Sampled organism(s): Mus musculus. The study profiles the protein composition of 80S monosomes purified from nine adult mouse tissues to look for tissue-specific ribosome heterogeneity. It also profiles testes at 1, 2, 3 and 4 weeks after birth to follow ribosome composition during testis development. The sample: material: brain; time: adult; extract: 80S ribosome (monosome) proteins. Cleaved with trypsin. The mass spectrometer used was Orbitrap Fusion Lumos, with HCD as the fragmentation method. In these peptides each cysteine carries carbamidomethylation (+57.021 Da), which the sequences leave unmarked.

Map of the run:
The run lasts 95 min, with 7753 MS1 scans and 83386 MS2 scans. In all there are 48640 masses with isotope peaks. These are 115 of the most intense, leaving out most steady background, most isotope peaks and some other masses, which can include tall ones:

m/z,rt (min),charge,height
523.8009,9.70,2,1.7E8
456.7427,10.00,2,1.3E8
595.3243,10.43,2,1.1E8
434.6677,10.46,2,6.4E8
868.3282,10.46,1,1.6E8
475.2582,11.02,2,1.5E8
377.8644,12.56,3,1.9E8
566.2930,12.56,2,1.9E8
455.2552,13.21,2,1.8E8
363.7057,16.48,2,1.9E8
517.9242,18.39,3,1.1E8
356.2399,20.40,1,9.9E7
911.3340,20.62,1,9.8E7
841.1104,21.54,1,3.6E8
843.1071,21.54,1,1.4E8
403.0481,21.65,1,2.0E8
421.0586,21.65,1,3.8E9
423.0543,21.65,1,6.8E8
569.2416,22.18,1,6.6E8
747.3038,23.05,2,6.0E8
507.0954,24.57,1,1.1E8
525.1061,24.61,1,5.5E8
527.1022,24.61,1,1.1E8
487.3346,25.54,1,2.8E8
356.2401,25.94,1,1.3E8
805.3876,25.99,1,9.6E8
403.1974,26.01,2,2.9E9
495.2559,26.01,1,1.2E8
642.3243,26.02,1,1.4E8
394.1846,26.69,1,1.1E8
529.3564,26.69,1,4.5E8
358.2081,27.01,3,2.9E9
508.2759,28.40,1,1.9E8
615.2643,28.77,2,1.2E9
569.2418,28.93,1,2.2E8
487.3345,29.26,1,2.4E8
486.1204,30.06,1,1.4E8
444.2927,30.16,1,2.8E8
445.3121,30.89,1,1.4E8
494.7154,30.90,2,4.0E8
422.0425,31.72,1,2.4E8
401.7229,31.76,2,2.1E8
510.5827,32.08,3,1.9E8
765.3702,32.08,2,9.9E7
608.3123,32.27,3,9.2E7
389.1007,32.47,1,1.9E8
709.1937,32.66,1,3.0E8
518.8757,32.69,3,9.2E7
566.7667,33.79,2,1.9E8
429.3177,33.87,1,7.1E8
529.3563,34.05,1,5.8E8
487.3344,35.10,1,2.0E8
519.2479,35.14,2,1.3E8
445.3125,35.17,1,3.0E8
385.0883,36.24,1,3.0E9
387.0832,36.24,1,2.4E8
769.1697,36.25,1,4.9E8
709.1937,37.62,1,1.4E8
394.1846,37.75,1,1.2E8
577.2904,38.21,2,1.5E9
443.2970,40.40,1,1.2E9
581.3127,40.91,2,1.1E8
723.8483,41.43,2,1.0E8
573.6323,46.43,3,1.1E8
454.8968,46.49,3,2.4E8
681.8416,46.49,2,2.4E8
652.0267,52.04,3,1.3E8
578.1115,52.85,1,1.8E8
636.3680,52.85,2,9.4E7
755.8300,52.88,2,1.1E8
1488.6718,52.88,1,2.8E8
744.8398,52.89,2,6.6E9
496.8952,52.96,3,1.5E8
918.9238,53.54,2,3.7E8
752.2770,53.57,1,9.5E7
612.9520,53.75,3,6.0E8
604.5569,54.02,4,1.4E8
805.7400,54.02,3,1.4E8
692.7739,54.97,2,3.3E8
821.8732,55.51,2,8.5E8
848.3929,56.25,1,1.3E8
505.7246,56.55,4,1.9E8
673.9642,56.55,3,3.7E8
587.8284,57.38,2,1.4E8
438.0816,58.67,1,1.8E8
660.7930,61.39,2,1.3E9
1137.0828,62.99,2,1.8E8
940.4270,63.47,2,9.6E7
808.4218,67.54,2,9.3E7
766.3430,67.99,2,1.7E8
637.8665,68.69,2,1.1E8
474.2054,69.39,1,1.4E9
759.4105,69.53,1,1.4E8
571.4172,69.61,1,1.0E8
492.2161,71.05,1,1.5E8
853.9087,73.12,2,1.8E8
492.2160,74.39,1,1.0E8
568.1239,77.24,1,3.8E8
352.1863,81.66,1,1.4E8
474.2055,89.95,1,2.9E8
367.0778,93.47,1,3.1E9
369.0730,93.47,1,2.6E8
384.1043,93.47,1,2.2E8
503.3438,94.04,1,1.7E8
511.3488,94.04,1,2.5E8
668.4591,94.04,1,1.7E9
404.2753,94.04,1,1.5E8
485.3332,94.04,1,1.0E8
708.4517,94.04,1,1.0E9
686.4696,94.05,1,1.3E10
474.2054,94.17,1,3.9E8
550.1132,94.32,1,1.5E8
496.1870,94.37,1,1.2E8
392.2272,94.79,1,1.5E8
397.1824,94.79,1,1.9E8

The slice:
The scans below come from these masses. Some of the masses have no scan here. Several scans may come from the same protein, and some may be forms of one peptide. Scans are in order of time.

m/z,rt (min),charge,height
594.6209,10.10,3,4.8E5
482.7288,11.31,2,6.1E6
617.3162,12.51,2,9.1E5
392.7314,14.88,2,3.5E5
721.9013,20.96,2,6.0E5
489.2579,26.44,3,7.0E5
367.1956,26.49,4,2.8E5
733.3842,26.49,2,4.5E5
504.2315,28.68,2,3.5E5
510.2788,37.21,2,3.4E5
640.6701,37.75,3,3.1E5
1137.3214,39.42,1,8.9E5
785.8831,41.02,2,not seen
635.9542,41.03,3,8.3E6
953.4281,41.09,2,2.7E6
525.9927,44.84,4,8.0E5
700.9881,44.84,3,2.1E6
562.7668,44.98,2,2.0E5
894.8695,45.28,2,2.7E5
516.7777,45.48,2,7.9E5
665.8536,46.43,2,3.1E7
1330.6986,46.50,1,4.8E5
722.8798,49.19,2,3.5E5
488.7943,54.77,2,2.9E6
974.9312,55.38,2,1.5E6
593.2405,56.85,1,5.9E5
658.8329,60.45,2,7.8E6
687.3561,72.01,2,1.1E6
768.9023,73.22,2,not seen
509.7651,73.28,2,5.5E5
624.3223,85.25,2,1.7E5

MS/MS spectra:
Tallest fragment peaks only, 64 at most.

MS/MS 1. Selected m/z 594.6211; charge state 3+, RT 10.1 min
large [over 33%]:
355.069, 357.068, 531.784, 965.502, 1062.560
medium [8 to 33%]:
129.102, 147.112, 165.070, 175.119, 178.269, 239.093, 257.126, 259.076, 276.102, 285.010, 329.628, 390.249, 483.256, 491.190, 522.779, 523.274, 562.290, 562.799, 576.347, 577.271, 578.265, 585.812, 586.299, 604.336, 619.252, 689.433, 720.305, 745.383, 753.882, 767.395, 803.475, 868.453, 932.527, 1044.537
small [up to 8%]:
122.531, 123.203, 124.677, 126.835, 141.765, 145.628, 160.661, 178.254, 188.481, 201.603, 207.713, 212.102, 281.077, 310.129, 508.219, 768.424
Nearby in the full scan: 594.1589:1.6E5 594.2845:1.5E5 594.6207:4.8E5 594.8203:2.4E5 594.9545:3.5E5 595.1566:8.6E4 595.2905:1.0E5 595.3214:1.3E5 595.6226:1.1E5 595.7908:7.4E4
Fragment assignments: y1 at 147.112; y5 at 604.336; y6 at 767.395; y7 at 868.453; y8 at 965.502; y8(2+) at 483.256; y9 at 1062.560; y9(2+) at 531.784; y13(2+) at 753.882; b2 at 276.102; b4 at 491.190; b5 at 619.252; b6 at 720.305; y1-H2O at 129.102; y9-H2O at 1044.537; y9-H2O(2+) at 522.779; y9-NH3(2+) at 523.274; b2-CH4SO at 212.102; b2-NH3 at 259.076
Best match: M[+15.9949]QTNQTPPTYNKTNK (prob. 0.99)
Protein: V-type proton ATPase 116 kDa subunit a 1 (Atp6v0a1, Q9Z1G4)

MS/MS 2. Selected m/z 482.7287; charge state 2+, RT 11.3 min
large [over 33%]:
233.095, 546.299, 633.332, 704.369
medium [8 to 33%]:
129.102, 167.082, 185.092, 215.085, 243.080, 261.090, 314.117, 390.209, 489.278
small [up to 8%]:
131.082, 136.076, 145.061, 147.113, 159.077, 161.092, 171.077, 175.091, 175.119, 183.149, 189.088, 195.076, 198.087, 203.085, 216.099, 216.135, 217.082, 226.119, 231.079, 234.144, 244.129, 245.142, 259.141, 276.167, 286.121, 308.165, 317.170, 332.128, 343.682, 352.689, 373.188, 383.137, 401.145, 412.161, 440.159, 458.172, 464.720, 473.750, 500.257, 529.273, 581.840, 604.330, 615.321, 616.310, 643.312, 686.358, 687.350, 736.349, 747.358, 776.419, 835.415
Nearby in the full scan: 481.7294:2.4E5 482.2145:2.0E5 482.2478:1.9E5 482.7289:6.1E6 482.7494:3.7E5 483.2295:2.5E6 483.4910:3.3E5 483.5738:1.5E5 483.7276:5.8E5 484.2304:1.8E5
Fragment assignments: y1 at 175.119; y2 at 276.167; y3 at 390.209; y4 at 489.278; y4(2+) at 245.142; y5 at 546.299; y6 at 633.332; y6(2+) at 317.170; y7 at 704.369; y7(2+) at 352.689; y8 at 835.415; b2 at 261.090; b3 at 332.128; y2-NH3 at 259.141; y5-NH3 at 529.273; y6-H2O at 615.321; y6-NH3 at 616.310; y6-H2O(2+) at 308.165; y7-H2O at 686.358; y7-H2O(2+) at 343.682; b2-H2O at 243.080; b3-H2O at 314.117; b4-H2O at 401.145; b5-H2O at 458.172; a2 at 233.095; internal AS-CO at 131.082; internal SG at 145.061; internal AS at 159.077; internal MA-CO at 175.091; internal NT-H2O at 198.087; internal MA at 203.085; internal NT at 216.099; internal SGV-H2O at 226.119; internal SGV at 244.129
Best match: EMASGVNTR (prob. 0.99)
Protein: V-type proton ATPase 116 kDa subunit a 1 (Atp6v0a1, Q9Z1G4)

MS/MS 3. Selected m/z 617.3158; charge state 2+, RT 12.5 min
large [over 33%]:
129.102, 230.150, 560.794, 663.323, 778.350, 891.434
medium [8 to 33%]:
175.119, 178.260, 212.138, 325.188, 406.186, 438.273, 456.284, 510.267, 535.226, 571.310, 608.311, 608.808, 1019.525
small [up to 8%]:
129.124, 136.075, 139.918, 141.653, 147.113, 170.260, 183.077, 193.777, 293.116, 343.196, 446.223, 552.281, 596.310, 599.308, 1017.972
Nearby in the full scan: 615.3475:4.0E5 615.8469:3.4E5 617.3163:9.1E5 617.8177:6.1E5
Fragment assignments: y1 at 175.119; y3 at 406.186; y4 at 535.226; y5 at 663.323; y6 at 778.350; y7 at 891.434; y7(2+) at 446.223; y8 at 1019.525; y8(2+) at 510.267; y9(2+) at 560.794; b3 at 343.196; b4 at 456.284; b5 at 571.310; y9-NH3(2+) at 552.281; b3-H2O at 325.188; b4-H2O at 438.273; p-H2O(2+) at 608.311; p-NH3(2+) at 608.808; internal TK-H2O at 212.138; internal TK at 230.150
Best match: [+42.0106]-ATKIDKEACR (prob. 0.99)
Protein: Coactosin-like protein (Cotl1, Q9CQI6)

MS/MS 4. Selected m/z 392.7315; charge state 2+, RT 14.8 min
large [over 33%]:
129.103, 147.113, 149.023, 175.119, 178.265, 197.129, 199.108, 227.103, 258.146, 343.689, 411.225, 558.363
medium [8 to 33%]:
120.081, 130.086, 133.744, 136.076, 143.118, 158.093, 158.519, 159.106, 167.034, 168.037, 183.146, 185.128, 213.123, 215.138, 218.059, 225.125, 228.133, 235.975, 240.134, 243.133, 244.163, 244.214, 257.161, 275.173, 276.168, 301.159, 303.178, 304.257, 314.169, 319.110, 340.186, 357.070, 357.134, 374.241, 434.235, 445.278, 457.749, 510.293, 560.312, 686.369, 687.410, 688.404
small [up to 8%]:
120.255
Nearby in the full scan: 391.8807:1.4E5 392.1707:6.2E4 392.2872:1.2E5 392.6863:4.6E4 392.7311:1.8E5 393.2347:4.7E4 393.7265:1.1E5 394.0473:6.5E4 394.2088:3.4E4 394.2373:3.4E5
Fragment assignments: y1 at 147.113; y2 at 275.173; y3 at 374.241; y4 at 445.278; y5 at 558.363; y6 at 687.410; b2 at 227.103; b3 at 340.186; b4 at 411.225; b5 at 510.293; y1-H2O at 129.103; y1-NH3 at 130.086; y2-H2O at 257.161; y2-NH3 at 258.146; a2 at 199.108; internal ELA at 314.169
Best match: PELAVQK (prob. 0.99)
Protein: 26S proteasome non-ATPase regulatory subunit 7 (Psmd7, P26516)

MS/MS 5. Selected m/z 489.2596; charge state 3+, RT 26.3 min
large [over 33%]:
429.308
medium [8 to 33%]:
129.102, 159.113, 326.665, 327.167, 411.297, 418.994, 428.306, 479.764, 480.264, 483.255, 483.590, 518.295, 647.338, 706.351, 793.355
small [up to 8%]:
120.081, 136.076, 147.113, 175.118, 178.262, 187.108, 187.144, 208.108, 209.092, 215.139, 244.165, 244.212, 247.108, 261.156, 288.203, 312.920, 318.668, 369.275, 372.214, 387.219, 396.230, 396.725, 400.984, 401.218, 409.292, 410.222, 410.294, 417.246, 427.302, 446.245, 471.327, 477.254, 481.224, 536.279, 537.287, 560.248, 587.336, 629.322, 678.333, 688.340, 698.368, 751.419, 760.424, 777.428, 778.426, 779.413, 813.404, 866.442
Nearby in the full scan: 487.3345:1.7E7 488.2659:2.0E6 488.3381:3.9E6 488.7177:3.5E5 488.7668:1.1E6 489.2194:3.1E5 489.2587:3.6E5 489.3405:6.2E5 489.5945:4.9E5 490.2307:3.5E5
Fragment assignments: y1 at 175.118; y2 at 288.203; y3 at 417.246; y4 at 518.295; y5 at 647.338; y6 at 760.424; y9(2+) at 587.336; y10(3+) at 446.245; b5 at 706.351; b6(2+) at 410.222; y5-H2O at 629.322; b4-H2O at 560.248; b5-H2O at 688.340; b6-H2O(2+) at 401.218; p-H2O(3+) at 483.255; p-NH3(3+) at 483.590; immonium Y at 136.076
Best match: EYREKIETELR (prob. 0.99)
Protein: 14-3-3 protein zeta/delta (Ywhaz, P63101)

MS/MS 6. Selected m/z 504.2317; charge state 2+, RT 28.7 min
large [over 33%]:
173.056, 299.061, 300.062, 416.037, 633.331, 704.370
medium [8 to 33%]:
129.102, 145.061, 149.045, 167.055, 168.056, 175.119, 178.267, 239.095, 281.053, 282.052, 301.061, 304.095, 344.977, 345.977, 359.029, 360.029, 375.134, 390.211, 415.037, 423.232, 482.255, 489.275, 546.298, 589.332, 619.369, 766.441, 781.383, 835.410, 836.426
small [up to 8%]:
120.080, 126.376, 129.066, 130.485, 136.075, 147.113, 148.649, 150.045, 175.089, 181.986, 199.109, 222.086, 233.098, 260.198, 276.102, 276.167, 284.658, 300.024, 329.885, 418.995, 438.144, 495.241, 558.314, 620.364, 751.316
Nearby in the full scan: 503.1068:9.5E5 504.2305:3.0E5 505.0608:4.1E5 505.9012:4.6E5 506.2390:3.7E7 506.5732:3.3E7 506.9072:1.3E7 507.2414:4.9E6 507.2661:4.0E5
Compared with scan 2, this peptide measures about 43.01 Da heavier. The peaks in common include scan 2's y1, y2, y3, y4, y5, y6, y7 and y8. Moved by the same mass: that scan's b2 to 304.095, b3 to 375.134.
Fragment assignments: y1 at 175.119; y2 at 276.167; y3 at 390.211; y4 at 489.275; y5 at 546.298; y6 at 633.331; y7 at 704.370; y8 at 835.410; b1 at 173.056; b2 at 304.095; b3 at 375.134; a1 at 145.061; a2 at 276.102
Best match: [+43.0058]-EMASGVNTR (prob. 0.90)
Protein: V-type proton ATPase 116 kDa subunit a 1 (Atp6v0a1, Q9Z1G4)

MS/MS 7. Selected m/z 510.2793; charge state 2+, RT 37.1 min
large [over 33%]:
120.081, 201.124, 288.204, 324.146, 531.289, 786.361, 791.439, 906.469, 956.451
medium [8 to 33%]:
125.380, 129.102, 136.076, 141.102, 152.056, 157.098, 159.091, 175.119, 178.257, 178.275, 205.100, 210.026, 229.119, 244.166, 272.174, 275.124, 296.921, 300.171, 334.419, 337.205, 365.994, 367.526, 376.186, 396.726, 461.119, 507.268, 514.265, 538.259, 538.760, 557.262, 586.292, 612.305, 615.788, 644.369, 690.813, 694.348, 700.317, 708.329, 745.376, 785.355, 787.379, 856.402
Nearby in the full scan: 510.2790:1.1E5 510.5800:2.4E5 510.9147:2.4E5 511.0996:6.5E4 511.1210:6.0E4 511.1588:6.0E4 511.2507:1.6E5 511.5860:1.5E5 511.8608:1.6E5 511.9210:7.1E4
Fragment assignments: y4 at 531.289; y5 at 644.369; y6 at 791.439; y7 at 906.469; b2 at 229.119; b3 at 376.186; b6 at 745.376; y1-H2O at 129.102; y4-NH3 at 514.265; a2 at 201.124; immonium F at 120.081
Best match: LDFIQQQK (prob. 0.99)
Protein: Olfactory marker protein (Omp, Q64288)

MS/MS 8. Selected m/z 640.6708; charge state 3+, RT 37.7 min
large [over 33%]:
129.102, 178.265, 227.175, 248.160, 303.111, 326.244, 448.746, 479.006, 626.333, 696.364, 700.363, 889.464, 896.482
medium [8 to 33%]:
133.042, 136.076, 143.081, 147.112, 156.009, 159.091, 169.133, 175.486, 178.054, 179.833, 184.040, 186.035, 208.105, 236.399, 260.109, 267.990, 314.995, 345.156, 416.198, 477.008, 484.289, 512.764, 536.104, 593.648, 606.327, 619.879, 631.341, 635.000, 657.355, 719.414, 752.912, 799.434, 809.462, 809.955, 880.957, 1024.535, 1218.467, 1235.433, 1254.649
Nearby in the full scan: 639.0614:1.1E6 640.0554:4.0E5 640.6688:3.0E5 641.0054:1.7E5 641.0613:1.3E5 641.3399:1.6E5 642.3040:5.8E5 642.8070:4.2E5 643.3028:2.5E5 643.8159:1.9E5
Fragment assignments: y1 at 147.112; y2 at 248.160; y4 at 484.289; y6 at 700.363; y7 at 799.434; y8 at 896.482; y8(2+) at 448.746; y11 at 1254.649; y12(2+) at 696.364; y13(2+) at 752.912; y14(2+) at 809.462; y15(2+) at 889.464; b1 at 143.081; b2 at 303.111; b3 at 416.198; b8 at 1024.535; b8(2+) at 512.764; y1-H2O at 129.102; y15-NH3(2+) at 880.957; p-NH3(3+) at 635.000; internal LL at 227.175; immonium C(cam) at 133.042
Best match: [+43.0058]-VCLLHEKTPVSEHVTK (prob. 0.85)
Protein: Albumin (Alb, P07724)

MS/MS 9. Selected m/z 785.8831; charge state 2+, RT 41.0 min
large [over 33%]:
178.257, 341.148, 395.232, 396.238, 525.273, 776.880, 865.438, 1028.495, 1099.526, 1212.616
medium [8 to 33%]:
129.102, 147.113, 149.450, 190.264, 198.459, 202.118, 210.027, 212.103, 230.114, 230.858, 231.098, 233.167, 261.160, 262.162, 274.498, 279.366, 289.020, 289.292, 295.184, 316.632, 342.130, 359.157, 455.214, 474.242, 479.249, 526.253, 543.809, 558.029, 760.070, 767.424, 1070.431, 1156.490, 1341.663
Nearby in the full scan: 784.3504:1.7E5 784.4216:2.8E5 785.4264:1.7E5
Fragment assignments: y1 at 147.113; y5 at 479.249; y9 at 865.438; y10 at 1028.495; y11 at 1099.526; y12 at 1212.616; y13 at 1341.663; b2 at 230.114; b3 at 359.157; y1-H2O at 129.102; b2-H2O at 212.103; b3-H2O at 341.148; b3-NH3 at 342.130; b4-NH3 at 455.214; b5-H2O at 525.273; b5-NH3 at 526.253; a2 at 202.118; p-H2O(2+) at 776.880; internal TE at 231.098
Best match: QTEIAYGTLDSGSTK (prob. 0.99)
Protein: Glutamate receptor 2 (Gria2, P23819) (or a close relative)

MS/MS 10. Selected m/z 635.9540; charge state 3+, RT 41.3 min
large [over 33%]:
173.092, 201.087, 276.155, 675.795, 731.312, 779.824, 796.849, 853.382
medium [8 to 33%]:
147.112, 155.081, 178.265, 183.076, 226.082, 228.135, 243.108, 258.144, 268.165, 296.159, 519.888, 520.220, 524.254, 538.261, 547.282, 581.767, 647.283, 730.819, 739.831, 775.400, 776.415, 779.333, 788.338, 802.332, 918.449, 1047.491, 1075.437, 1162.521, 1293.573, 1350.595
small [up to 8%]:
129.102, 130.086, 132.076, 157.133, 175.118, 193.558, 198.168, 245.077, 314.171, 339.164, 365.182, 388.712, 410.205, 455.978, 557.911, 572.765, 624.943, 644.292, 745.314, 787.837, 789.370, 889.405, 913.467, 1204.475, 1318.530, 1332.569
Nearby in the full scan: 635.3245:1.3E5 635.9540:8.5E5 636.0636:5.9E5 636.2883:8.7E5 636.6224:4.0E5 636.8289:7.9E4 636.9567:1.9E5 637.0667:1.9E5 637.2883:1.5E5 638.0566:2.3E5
Fragment assignments: y1 at 147.112; y2 at 276.155; y4 at 547.282; y7 at 918.449; y8 at 1047.491; y8(2+) at 524.254; y9 at 1162.521; y9(2+) at 581.767; y10 at 1293.573; y10(2+) at 647.283; y11 at 1350.595; y11(2+) at 675.795; y12(2+) at 739.831; y13(2+) at 796.849; y14(2+) at 853.382; b2 at 201.087; b3 at 314.171; y1-H2O at 129.102; y1-NH3 at 130.086; y2-H2O at 258.144; y9-H2O(2+) at 572.765; y11-H2O at 1332.569; y12-H2O(2+) at 730.819; y12-NH3(2+) at 731.312; y13-H2O(2+) at 787.837; y13-NH3(2+) at 788.338; b2-H2O at 183.076; b3-H2O at 296.159; b4-H2O at 410.205; b5-H2O at 538.261; a2 at 173.092; internal IN at 228.135; internal NQ at 243.108; internal DE at 245.077
Best match: EAINQGMDEELERDEK (prob. 0.99)
Protein: Pyruvate dehydrogenase E1 component subunit beta, mitochondrial (Pdhb, Q9D051)

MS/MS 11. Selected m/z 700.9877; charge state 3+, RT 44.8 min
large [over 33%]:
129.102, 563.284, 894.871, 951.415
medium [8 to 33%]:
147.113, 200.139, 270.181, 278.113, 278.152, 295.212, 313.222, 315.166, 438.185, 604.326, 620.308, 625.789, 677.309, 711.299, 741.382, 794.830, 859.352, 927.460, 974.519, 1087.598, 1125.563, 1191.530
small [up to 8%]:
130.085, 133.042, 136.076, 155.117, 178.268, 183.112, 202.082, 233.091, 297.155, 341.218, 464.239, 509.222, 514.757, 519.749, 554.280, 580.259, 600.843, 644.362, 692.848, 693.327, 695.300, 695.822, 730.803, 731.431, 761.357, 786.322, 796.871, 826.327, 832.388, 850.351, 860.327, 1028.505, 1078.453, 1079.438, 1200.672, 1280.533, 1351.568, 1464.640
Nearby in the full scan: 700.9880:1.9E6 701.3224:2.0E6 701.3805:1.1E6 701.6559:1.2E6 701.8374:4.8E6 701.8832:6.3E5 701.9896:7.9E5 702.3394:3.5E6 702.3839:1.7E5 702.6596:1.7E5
Fragment assignments: y1 at 147.113; y2 at 278.152; y3 at 438.185; y4 at 509.222; y5 at 580.259; y6 at 711.299; y7 at 826.327; y12(2+) at 730.803; y13(2+) at 794.830; y14(2+) at 859.352; y15(2+) at 894.871; y16(2+) at 951.415; y17(3+) at 677.309; b2 at 200.139; b3 at 313.222; b13(2+) at 761.357; b14(2+) at 796.871; b15(2+) at 832.388; y1-H2O at 129.102; y1-NH3 at 130.085; y13-NH3(2+) at 786.322; y14-H2O(2+) at 850.351; b2-NH3 at 183.112; b3-H2O at 295.212; immonium C(cam) at 133.042; immonium Y at 136.076
Best match: AKLAEQAERYDDMAACMK (prob. 0.99)
Protein: 14-3-3 protein zeta/delta (Ywhaz, P63101)
Probably co-isolated: NSLLNEDLEKVK, charge 2, m/z 701.38; its peaks: b2 at 202.082; b3 at 315.166; y6 at 731.431; y8 at 974.519; y9 at 1087.598

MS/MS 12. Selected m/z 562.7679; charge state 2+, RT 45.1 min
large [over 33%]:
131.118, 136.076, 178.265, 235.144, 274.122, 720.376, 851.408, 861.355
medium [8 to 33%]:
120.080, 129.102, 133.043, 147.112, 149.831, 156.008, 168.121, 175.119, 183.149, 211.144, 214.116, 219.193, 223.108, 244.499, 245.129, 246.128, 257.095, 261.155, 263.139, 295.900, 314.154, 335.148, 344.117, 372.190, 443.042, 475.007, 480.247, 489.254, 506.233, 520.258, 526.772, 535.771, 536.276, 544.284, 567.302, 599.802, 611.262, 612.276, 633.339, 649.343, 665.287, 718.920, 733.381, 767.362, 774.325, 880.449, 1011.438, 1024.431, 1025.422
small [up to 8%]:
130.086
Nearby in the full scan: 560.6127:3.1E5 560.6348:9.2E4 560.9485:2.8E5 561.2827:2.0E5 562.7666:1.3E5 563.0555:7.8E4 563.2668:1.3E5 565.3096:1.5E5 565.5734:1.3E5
Fragment assignments: y1 at 147.112; y2 at 261.155; y4 at 520.258; y5 at 633.339; y6 at 720.376; y7 at 851.408; y8 at 1011.438; b2 at 274.122; y1-H2O at 129.102; y1-NH3 at 130.086; y3-NH3 at 372.190; a2 at 246.128; immonium C(cam) at 133.043
Best match: LCMSLMQNK (prob. 0.99)
Protein: 26S proteasome non-ATPase regulatory subunit 1 (Psmd1, Q3TXS7)

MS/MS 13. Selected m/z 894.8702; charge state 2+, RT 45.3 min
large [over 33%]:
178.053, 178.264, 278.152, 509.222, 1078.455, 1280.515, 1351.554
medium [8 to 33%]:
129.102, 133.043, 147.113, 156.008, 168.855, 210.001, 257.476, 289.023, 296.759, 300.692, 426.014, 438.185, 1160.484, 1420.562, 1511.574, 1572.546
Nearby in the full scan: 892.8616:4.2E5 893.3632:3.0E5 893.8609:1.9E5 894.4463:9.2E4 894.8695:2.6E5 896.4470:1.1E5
Compared with scan 11, the neutral mass is about 312.22 Da lighter. Shared peaks include that scan's y1, y2, y3 and y4.
Fragment assignments: y1 at 147.113; y2 at 278.152; y3 at 438.185; y4 at 509.222; b9 at 1078.455; b11 at 1280.515; b12 at 1351.554; b13 at 1511.574; y1-H2O at 129.102; immonium C(cam) at 133.043
Best match: AEQAERYDDMAACMK (prob. 0.90)
Protein: 14-3-3 protein zeta/delta (Ywhaz, P63101)

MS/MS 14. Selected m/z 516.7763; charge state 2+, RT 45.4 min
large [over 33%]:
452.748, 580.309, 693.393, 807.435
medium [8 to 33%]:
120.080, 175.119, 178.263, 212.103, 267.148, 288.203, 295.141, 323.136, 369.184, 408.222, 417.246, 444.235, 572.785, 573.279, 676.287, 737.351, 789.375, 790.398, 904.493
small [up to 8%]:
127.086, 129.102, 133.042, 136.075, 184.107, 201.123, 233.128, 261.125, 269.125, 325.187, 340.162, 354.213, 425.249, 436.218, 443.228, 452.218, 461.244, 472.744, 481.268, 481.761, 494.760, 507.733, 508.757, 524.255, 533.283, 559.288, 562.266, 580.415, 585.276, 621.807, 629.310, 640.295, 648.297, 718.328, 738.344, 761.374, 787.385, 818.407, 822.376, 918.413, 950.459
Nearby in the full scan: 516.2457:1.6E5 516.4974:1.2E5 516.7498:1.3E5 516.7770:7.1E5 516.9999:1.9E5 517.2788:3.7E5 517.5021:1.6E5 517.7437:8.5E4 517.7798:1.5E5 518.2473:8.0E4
Fragment assignments: y1 at 175.119; y2 at 288.203; y3 at 417.246; y4 at 580.309; y5 at 693.393; y6 at 807.435; y7 at 904.493; y7(2+) at 452.748; b4 at 340.162; y7-NH3(2+) at 444.235; y8-NH3(2+) at 472.744; b4-NH3 at 323.136; b5-NH3 at 436.218; internal PN-CO at 184.107; internal PN at 212.103; internal GPN at 269.125; internal PNI at 325.187; immonium Y at 136.075
Best match: AGPNIYELR (prob. 0.99)
Protein: Protein NipSnap homolog 1 (Nipsnap1, O55125)

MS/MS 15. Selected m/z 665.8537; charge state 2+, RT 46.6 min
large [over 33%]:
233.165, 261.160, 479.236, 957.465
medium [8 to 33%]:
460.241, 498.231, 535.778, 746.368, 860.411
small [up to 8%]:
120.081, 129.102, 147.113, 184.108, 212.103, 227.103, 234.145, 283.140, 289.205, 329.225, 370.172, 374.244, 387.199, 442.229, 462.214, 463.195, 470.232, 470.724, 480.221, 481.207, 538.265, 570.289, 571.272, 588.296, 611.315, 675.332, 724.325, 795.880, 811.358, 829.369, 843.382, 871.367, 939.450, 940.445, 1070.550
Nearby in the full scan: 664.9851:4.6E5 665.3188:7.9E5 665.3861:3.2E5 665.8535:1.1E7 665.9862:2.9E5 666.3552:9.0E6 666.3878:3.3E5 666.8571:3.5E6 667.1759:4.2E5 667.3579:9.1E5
Fragment assignments: y1 at 147.113; y2 at 234.145; y4 at 460.241; y5 at 588.296; y6 at 675.332; y7 at 746.368; y8 at 860.411; y9 at 957.465; y9(2+) at 479.236; y10 at 1070.550; y10(2+) at 535.778; b2 at 261.160; b3 at 374.244; y1-H2O at 129.102; y4-H2O at 442.229; y5-H2O at 570.289; y5-NH3 at 571.272; y8-NH3 at 843.382; y9-H2O at 939.450; y9-NH3 at 940.445; y9-H2O(2+) at 470.232; y9-NH3(2+) at 470.724; a2 at 233.165; internal PN-CO at 184.108; internal PN at 212.103; internal PE at 227.103; internal PNA at 283.140; internal PNAS at 370.172; internal PNASQ at 498.231; immonium F at 120.081
Best match: FLIPNASQPESK (prob. 0.99)
Protein: 14-3-3 protein zeta/delta (Ywhaz, P63101)

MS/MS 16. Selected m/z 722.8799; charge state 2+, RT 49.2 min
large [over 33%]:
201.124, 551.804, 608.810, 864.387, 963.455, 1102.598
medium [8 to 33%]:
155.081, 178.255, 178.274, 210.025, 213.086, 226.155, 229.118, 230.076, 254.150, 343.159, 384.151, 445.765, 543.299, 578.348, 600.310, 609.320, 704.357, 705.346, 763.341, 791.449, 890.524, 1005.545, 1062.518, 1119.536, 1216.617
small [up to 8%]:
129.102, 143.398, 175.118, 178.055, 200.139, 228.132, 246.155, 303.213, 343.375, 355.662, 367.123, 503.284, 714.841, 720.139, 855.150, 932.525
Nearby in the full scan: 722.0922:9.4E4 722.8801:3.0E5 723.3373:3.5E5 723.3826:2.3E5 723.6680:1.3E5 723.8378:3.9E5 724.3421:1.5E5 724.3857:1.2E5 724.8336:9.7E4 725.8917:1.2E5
Fragment assignments: y2 at 303.213; y4 at 578.348; y6 at 791.449; y7 at 890.524; y7(2+) at 445.765; y8 at 1005.545; y8(2+) at 503.284; y9 at 1102.598; y9(2+) at 551.804; b2 at 229.118; b3 at 343.159; y1-H2O at 129.102; y9-NH3(2+) at 543.299; y10-NH3(2+) at 600.310; a2 at 201.124; internal LN-CO at 200.139; internal PD at 213.086; internal LN at 228.132
Best match: DLNPDVNVFQRK (prob. 0.99)
Protein: V-type proton ATPase 116 kDa subunit a 1 (Atp6v0a1, Q9Z1G4)

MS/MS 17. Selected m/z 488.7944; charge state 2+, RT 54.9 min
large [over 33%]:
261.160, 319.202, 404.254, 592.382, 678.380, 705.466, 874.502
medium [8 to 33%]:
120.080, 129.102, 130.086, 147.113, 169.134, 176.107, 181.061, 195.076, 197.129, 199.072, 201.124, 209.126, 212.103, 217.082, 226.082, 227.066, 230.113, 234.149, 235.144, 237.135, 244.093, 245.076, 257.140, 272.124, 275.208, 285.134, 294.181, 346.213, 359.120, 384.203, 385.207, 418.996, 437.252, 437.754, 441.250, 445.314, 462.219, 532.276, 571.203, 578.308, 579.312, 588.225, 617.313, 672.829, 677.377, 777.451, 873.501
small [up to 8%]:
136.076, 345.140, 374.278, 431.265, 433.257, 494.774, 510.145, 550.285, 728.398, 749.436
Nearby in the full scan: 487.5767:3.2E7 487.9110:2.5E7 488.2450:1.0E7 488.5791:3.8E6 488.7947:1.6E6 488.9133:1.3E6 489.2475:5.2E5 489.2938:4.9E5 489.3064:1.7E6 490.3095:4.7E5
Fragment assignments: y1 at 147.113; y2 at 275.208; y3 at 374.278; y4 at 445.314; y5 at 592.382; y6 at 705.466; b2 at 272.124; b3 at 385.207; b4 at 532.276; y1-H2O at 129.102; y1-NH3 at 130.086; immonium F at 120.080
Best match: [+43.0058]-DIIFAVKK (prob. 0.80)
Protein: Pyruvate dehydrogenase E1 component subunit beta, mitochondrial (Pdhb, Q9D051), if the peptide is right

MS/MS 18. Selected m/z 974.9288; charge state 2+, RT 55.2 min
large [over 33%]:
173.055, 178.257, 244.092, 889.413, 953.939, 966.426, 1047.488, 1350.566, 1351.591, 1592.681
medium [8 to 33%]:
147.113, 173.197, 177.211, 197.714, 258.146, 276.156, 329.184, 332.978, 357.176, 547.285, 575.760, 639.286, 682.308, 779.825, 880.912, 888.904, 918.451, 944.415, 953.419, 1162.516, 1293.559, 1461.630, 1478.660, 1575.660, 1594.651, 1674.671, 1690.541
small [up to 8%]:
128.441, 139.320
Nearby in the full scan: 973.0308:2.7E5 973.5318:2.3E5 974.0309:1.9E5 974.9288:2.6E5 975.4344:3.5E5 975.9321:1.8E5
Compared with scan 10, the neutral mass is about 43.00 Da heavier. Recurring here: scan 10's y1, y2, y4, y7, y8, y9 and y10. Moved by the same mass: scan 10's b2 to 244.092, b3 to 357.176.
Fragment assignments: y1 at 147.113; y2 at 276.156; y4 at 547.285; y7 at 918.451; y8 at 1047.488; y9 at 1162.516; y10 at 1293.559; y13 at 1592.681; y15(2+) at 888.904; b1 at 173.055; b2 at 244.092; b3 at 357.176; y2-H2O at 258.146; y13-NH3 at 1575.660; a3 at 329.184; y15(2+) iso1 at 889.413
Best match: [+43.0058]-EAINQGMDEELERDEK (prob. 0.90)
Protein: Pyruvate dehydrogenase E1 component subunit beta, mitochondrial (Pdhb, Q9D051)

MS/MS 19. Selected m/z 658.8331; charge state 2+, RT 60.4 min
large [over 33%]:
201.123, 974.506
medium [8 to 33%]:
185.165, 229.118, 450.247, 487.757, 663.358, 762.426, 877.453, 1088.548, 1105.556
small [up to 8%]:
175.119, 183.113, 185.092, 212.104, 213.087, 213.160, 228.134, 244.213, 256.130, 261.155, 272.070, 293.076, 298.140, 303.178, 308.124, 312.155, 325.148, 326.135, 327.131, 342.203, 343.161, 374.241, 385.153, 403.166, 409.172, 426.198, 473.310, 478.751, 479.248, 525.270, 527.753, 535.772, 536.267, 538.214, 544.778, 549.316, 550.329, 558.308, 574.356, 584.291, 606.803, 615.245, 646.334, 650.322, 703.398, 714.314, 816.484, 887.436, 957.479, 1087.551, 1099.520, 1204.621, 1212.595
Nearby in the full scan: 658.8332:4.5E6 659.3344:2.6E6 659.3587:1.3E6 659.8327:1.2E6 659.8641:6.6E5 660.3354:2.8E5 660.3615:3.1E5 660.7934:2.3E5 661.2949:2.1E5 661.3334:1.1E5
Relative to scan 16, the neutral mass is about 128.09 Da lighter. Recurring here: scan 16's b2 and b3. Moved by the same mass: that scan's y2 to 175.119 (y1 here), y4 to 450.247 (y3 here), y6 to 663.358 (y5 here), y7 to 762.426 (y6 here), y8 to 877.453 (y7 here).
Fragment assignments: y1 at 175.119; y2 at 303.178; y3 at 450.247; y4 at 549.316; y5 at 663.358; y6 at 762.426; y7 at 877.453; y8 at 974.506; y8(2+) at 487.757; y9 at 1088.548; y9(2+) at 544.778; b2 at 229.118; b3 at 343.161; y5-NH3 at 646.334; y8-NH3 at 957.479; y8-H2O(2+) at 478.751; y8-NH3(2+) at 479.248; y9-H2O(2+) at 535.772; y9-NH3(2+) at 536.267; b3-H2O at 325.148; b3-NH3 at 326.135; b5-NH3 at 538.214; a2 at 201.123; p-NH3(2+) at 650.322; internal PD-CO at 185.092; internal NP at 212.104; internal PD at 213.087; internal LN at 228.134; internal PDV at 312.155; internal NPD at 327.131; internal NPDV at 426.198; internal PDVNV at 525.270
Best match: DLNPDVNVFQR (prob. 0.99)
Protein: V-type proton ATPase 116 kDa subunit a 1 (Atp6v0a1, Q9Z1G4)
Probably co-isolated: LVECLETVLNK, charge 2, m/z 659.36; its peaks: b2 at 213.160; y2 at 261.155; b3 at 342.203; y3 at 374.241; y4 at 473.310; y5 at 574.356; y6 at 703.398; y7 at 816.484; y9 at 1105.556; y10 at 1204.621

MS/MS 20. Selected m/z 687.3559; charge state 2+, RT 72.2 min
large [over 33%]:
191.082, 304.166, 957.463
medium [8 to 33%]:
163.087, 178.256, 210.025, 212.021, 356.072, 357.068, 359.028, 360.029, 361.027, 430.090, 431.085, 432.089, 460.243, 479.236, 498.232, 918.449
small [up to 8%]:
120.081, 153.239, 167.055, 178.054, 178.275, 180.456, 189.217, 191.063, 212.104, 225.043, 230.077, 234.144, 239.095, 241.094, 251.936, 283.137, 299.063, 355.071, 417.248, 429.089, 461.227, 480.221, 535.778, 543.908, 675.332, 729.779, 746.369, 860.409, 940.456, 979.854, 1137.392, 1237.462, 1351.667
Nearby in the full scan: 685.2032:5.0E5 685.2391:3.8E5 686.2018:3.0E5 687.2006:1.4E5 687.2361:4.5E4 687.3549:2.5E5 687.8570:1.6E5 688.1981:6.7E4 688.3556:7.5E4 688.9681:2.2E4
Compared with scan 15, this peptide measures about 43.00 Da heavier. Shared peaks include that scan's y2, y4, y6, y7, y8, y9, y9(2+) and y10(2+). Shifted by that mass: scan 15's b2 to 304.166, b3 to 417.248.
Fragment assignments: y2 at 234.144; y4 at 460.243; y6 at 675.332; y7 at 746.369; y8 at 860.409; y9 at 957.463; y9(2+) at 479.236; y10(2+) at 535.778; b1 at 191.082; b2 at 304.166; b3 at 417.248; a1 at 163.087; internal PN at 212.104; internal PNASQ at 498.232; immonium F at 120.081
Best match: [+43.0058]-FLIPNASQPESK (prob. 0.90)
Protein: 14-3-3 protein zeta/delta (Ywhaz, P63101)

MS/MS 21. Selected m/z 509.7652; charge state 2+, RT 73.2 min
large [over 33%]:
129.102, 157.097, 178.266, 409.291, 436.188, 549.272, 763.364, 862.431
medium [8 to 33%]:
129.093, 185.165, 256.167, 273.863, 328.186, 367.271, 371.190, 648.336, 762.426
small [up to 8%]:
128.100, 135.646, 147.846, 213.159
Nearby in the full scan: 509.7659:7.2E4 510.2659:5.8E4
Fragment assignments: y3 at 436.188; y4 at 549.272; y5 at 648.336; y6 at 763.364; y7 at 862.431; b1 at 157.097; b2 at 256.167; b3 at 371.190; a1 at 129.102; internal VI-CO at 185.165; internal VI at 213.159; internal DVI at 328.186
Best match: [+43.0058]-LVDVICEK (prob. 0.85)
Protein: Ras-related protein Rab-3A (Rab3a, P63011)

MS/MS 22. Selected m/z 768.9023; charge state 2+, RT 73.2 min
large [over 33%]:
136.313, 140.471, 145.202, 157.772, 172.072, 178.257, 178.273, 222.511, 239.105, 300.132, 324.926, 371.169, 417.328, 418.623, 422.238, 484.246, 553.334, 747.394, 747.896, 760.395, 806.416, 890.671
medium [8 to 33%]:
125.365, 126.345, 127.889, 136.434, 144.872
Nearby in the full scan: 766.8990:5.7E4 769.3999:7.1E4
Fragment assignments: b2 at 172.072; b4 at 300.132; b5 at 371.169; b6 at 484.246; y6-NH3 at 806.416; p-NH3(2+) at 760.395
Best match: [+43.0058]-GAAGALMVYDITRR (prob. 0.40)
Protein: Ras-related protein Rab-14 (Rab14, Q91V41), if the peptide is right

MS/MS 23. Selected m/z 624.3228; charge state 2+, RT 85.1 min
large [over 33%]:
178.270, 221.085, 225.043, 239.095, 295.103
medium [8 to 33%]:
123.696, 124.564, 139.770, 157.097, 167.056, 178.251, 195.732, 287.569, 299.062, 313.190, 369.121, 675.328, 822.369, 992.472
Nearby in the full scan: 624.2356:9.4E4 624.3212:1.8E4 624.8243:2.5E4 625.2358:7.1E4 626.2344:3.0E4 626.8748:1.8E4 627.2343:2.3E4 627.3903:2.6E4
Fragment assignments: y6 at 822.369; b2 at 157.097; b4 at 313.190
Best match: VGGVLCTEEKR (prob. 0.90)
Protein: Ubinuclein-1 (Ubn1, Q4G0F8)

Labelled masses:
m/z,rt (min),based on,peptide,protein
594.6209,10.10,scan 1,M[+15.9949]QTNQTPPTYNKTNK,Atp6v0a1
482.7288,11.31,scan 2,EMASGVNTR,Atp6v0a1
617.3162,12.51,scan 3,[+42.0106]-ATKIDKEACR,Cotl1
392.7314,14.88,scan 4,PELAVQK,Psmd7
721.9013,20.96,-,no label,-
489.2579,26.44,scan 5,EYREKIETELR,Ywhaz
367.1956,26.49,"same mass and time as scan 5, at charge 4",EYREKIETELR,Ywhaz
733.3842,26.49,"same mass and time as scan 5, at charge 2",EYREKIETELR,Ywhaz
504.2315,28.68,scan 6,[+43.0058]-EMASGVNTR,Atp6v0a1
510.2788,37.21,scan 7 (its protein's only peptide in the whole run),LDFIQQQK,Omp (rests on one peptide)
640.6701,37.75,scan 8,[+43.0058]-VCLLHEKTPVSEHVTK,Alb
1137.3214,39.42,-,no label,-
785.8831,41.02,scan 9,QTEIAYGTLDSGSTK,Gria2 (or a close relative)
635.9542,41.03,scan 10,EAINQGMDEELERDEK,Pdhb
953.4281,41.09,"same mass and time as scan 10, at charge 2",EAINQGMDEELERDEK,Pdhb
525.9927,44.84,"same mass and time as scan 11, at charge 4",AKLAEQAERYDDMAACMK,Ywhaz
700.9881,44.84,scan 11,AKLAEQAERYDDMAACMK,Ywhaz
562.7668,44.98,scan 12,LCMSLMQNK,Psmd1
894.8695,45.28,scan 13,AEQAERYDDMAACMK,Ywhaz
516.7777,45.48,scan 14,AGPNIYELR,Nipsnap1
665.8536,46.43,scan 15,FLIPNASQPESK,Ywhaz
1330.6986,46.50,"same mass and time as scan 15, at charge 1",FLIPNASQPESK,Ywhaz
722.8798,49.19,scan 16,DLNPDVNVFQRK,Atp6v0a1
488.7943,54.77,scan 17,[+43.0058]-DIIFAVKK (uncertain),"Pdhb, if the peptide is right"
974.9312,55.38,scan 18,[+43.0058]-EAINQGMDEELERDEK,Pdhb
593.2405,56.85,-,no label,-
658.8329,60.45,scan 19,DLNPDVNVFQR,Atp6v0a1
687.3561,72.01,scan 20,[+43.0058]-FLIPNASQPESK,Ywhaz
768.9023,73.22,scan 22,[+43.0058]-GAAGALMVYDITRR (only a guess),"Rab14, if the peptide is right"
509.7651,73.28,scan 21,[+43.0058]-LVDVICEK,Rab3a
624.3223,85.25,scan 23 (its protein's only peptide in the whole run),VGGVLCTEEKR,Ubn1 (rests on one peptide)

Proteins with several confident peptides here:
- Scans 1, 2, 6, 16 and 19: 4 peptides of V-type proton ATPase 116 kDa subunit a 1 (Atp6v0a1, Q9Z1G4). These scans cover residues 39-50, 263-271 and 362-376 of its 839 residues.
- Scans 5, 11, 13, 15 and 20: 4 peptides of 14-3-3 protein zeta/delta (Ywhaz, P63101). These scans cover residues 10-27, 81-91 and 104-115 of its 245 residues.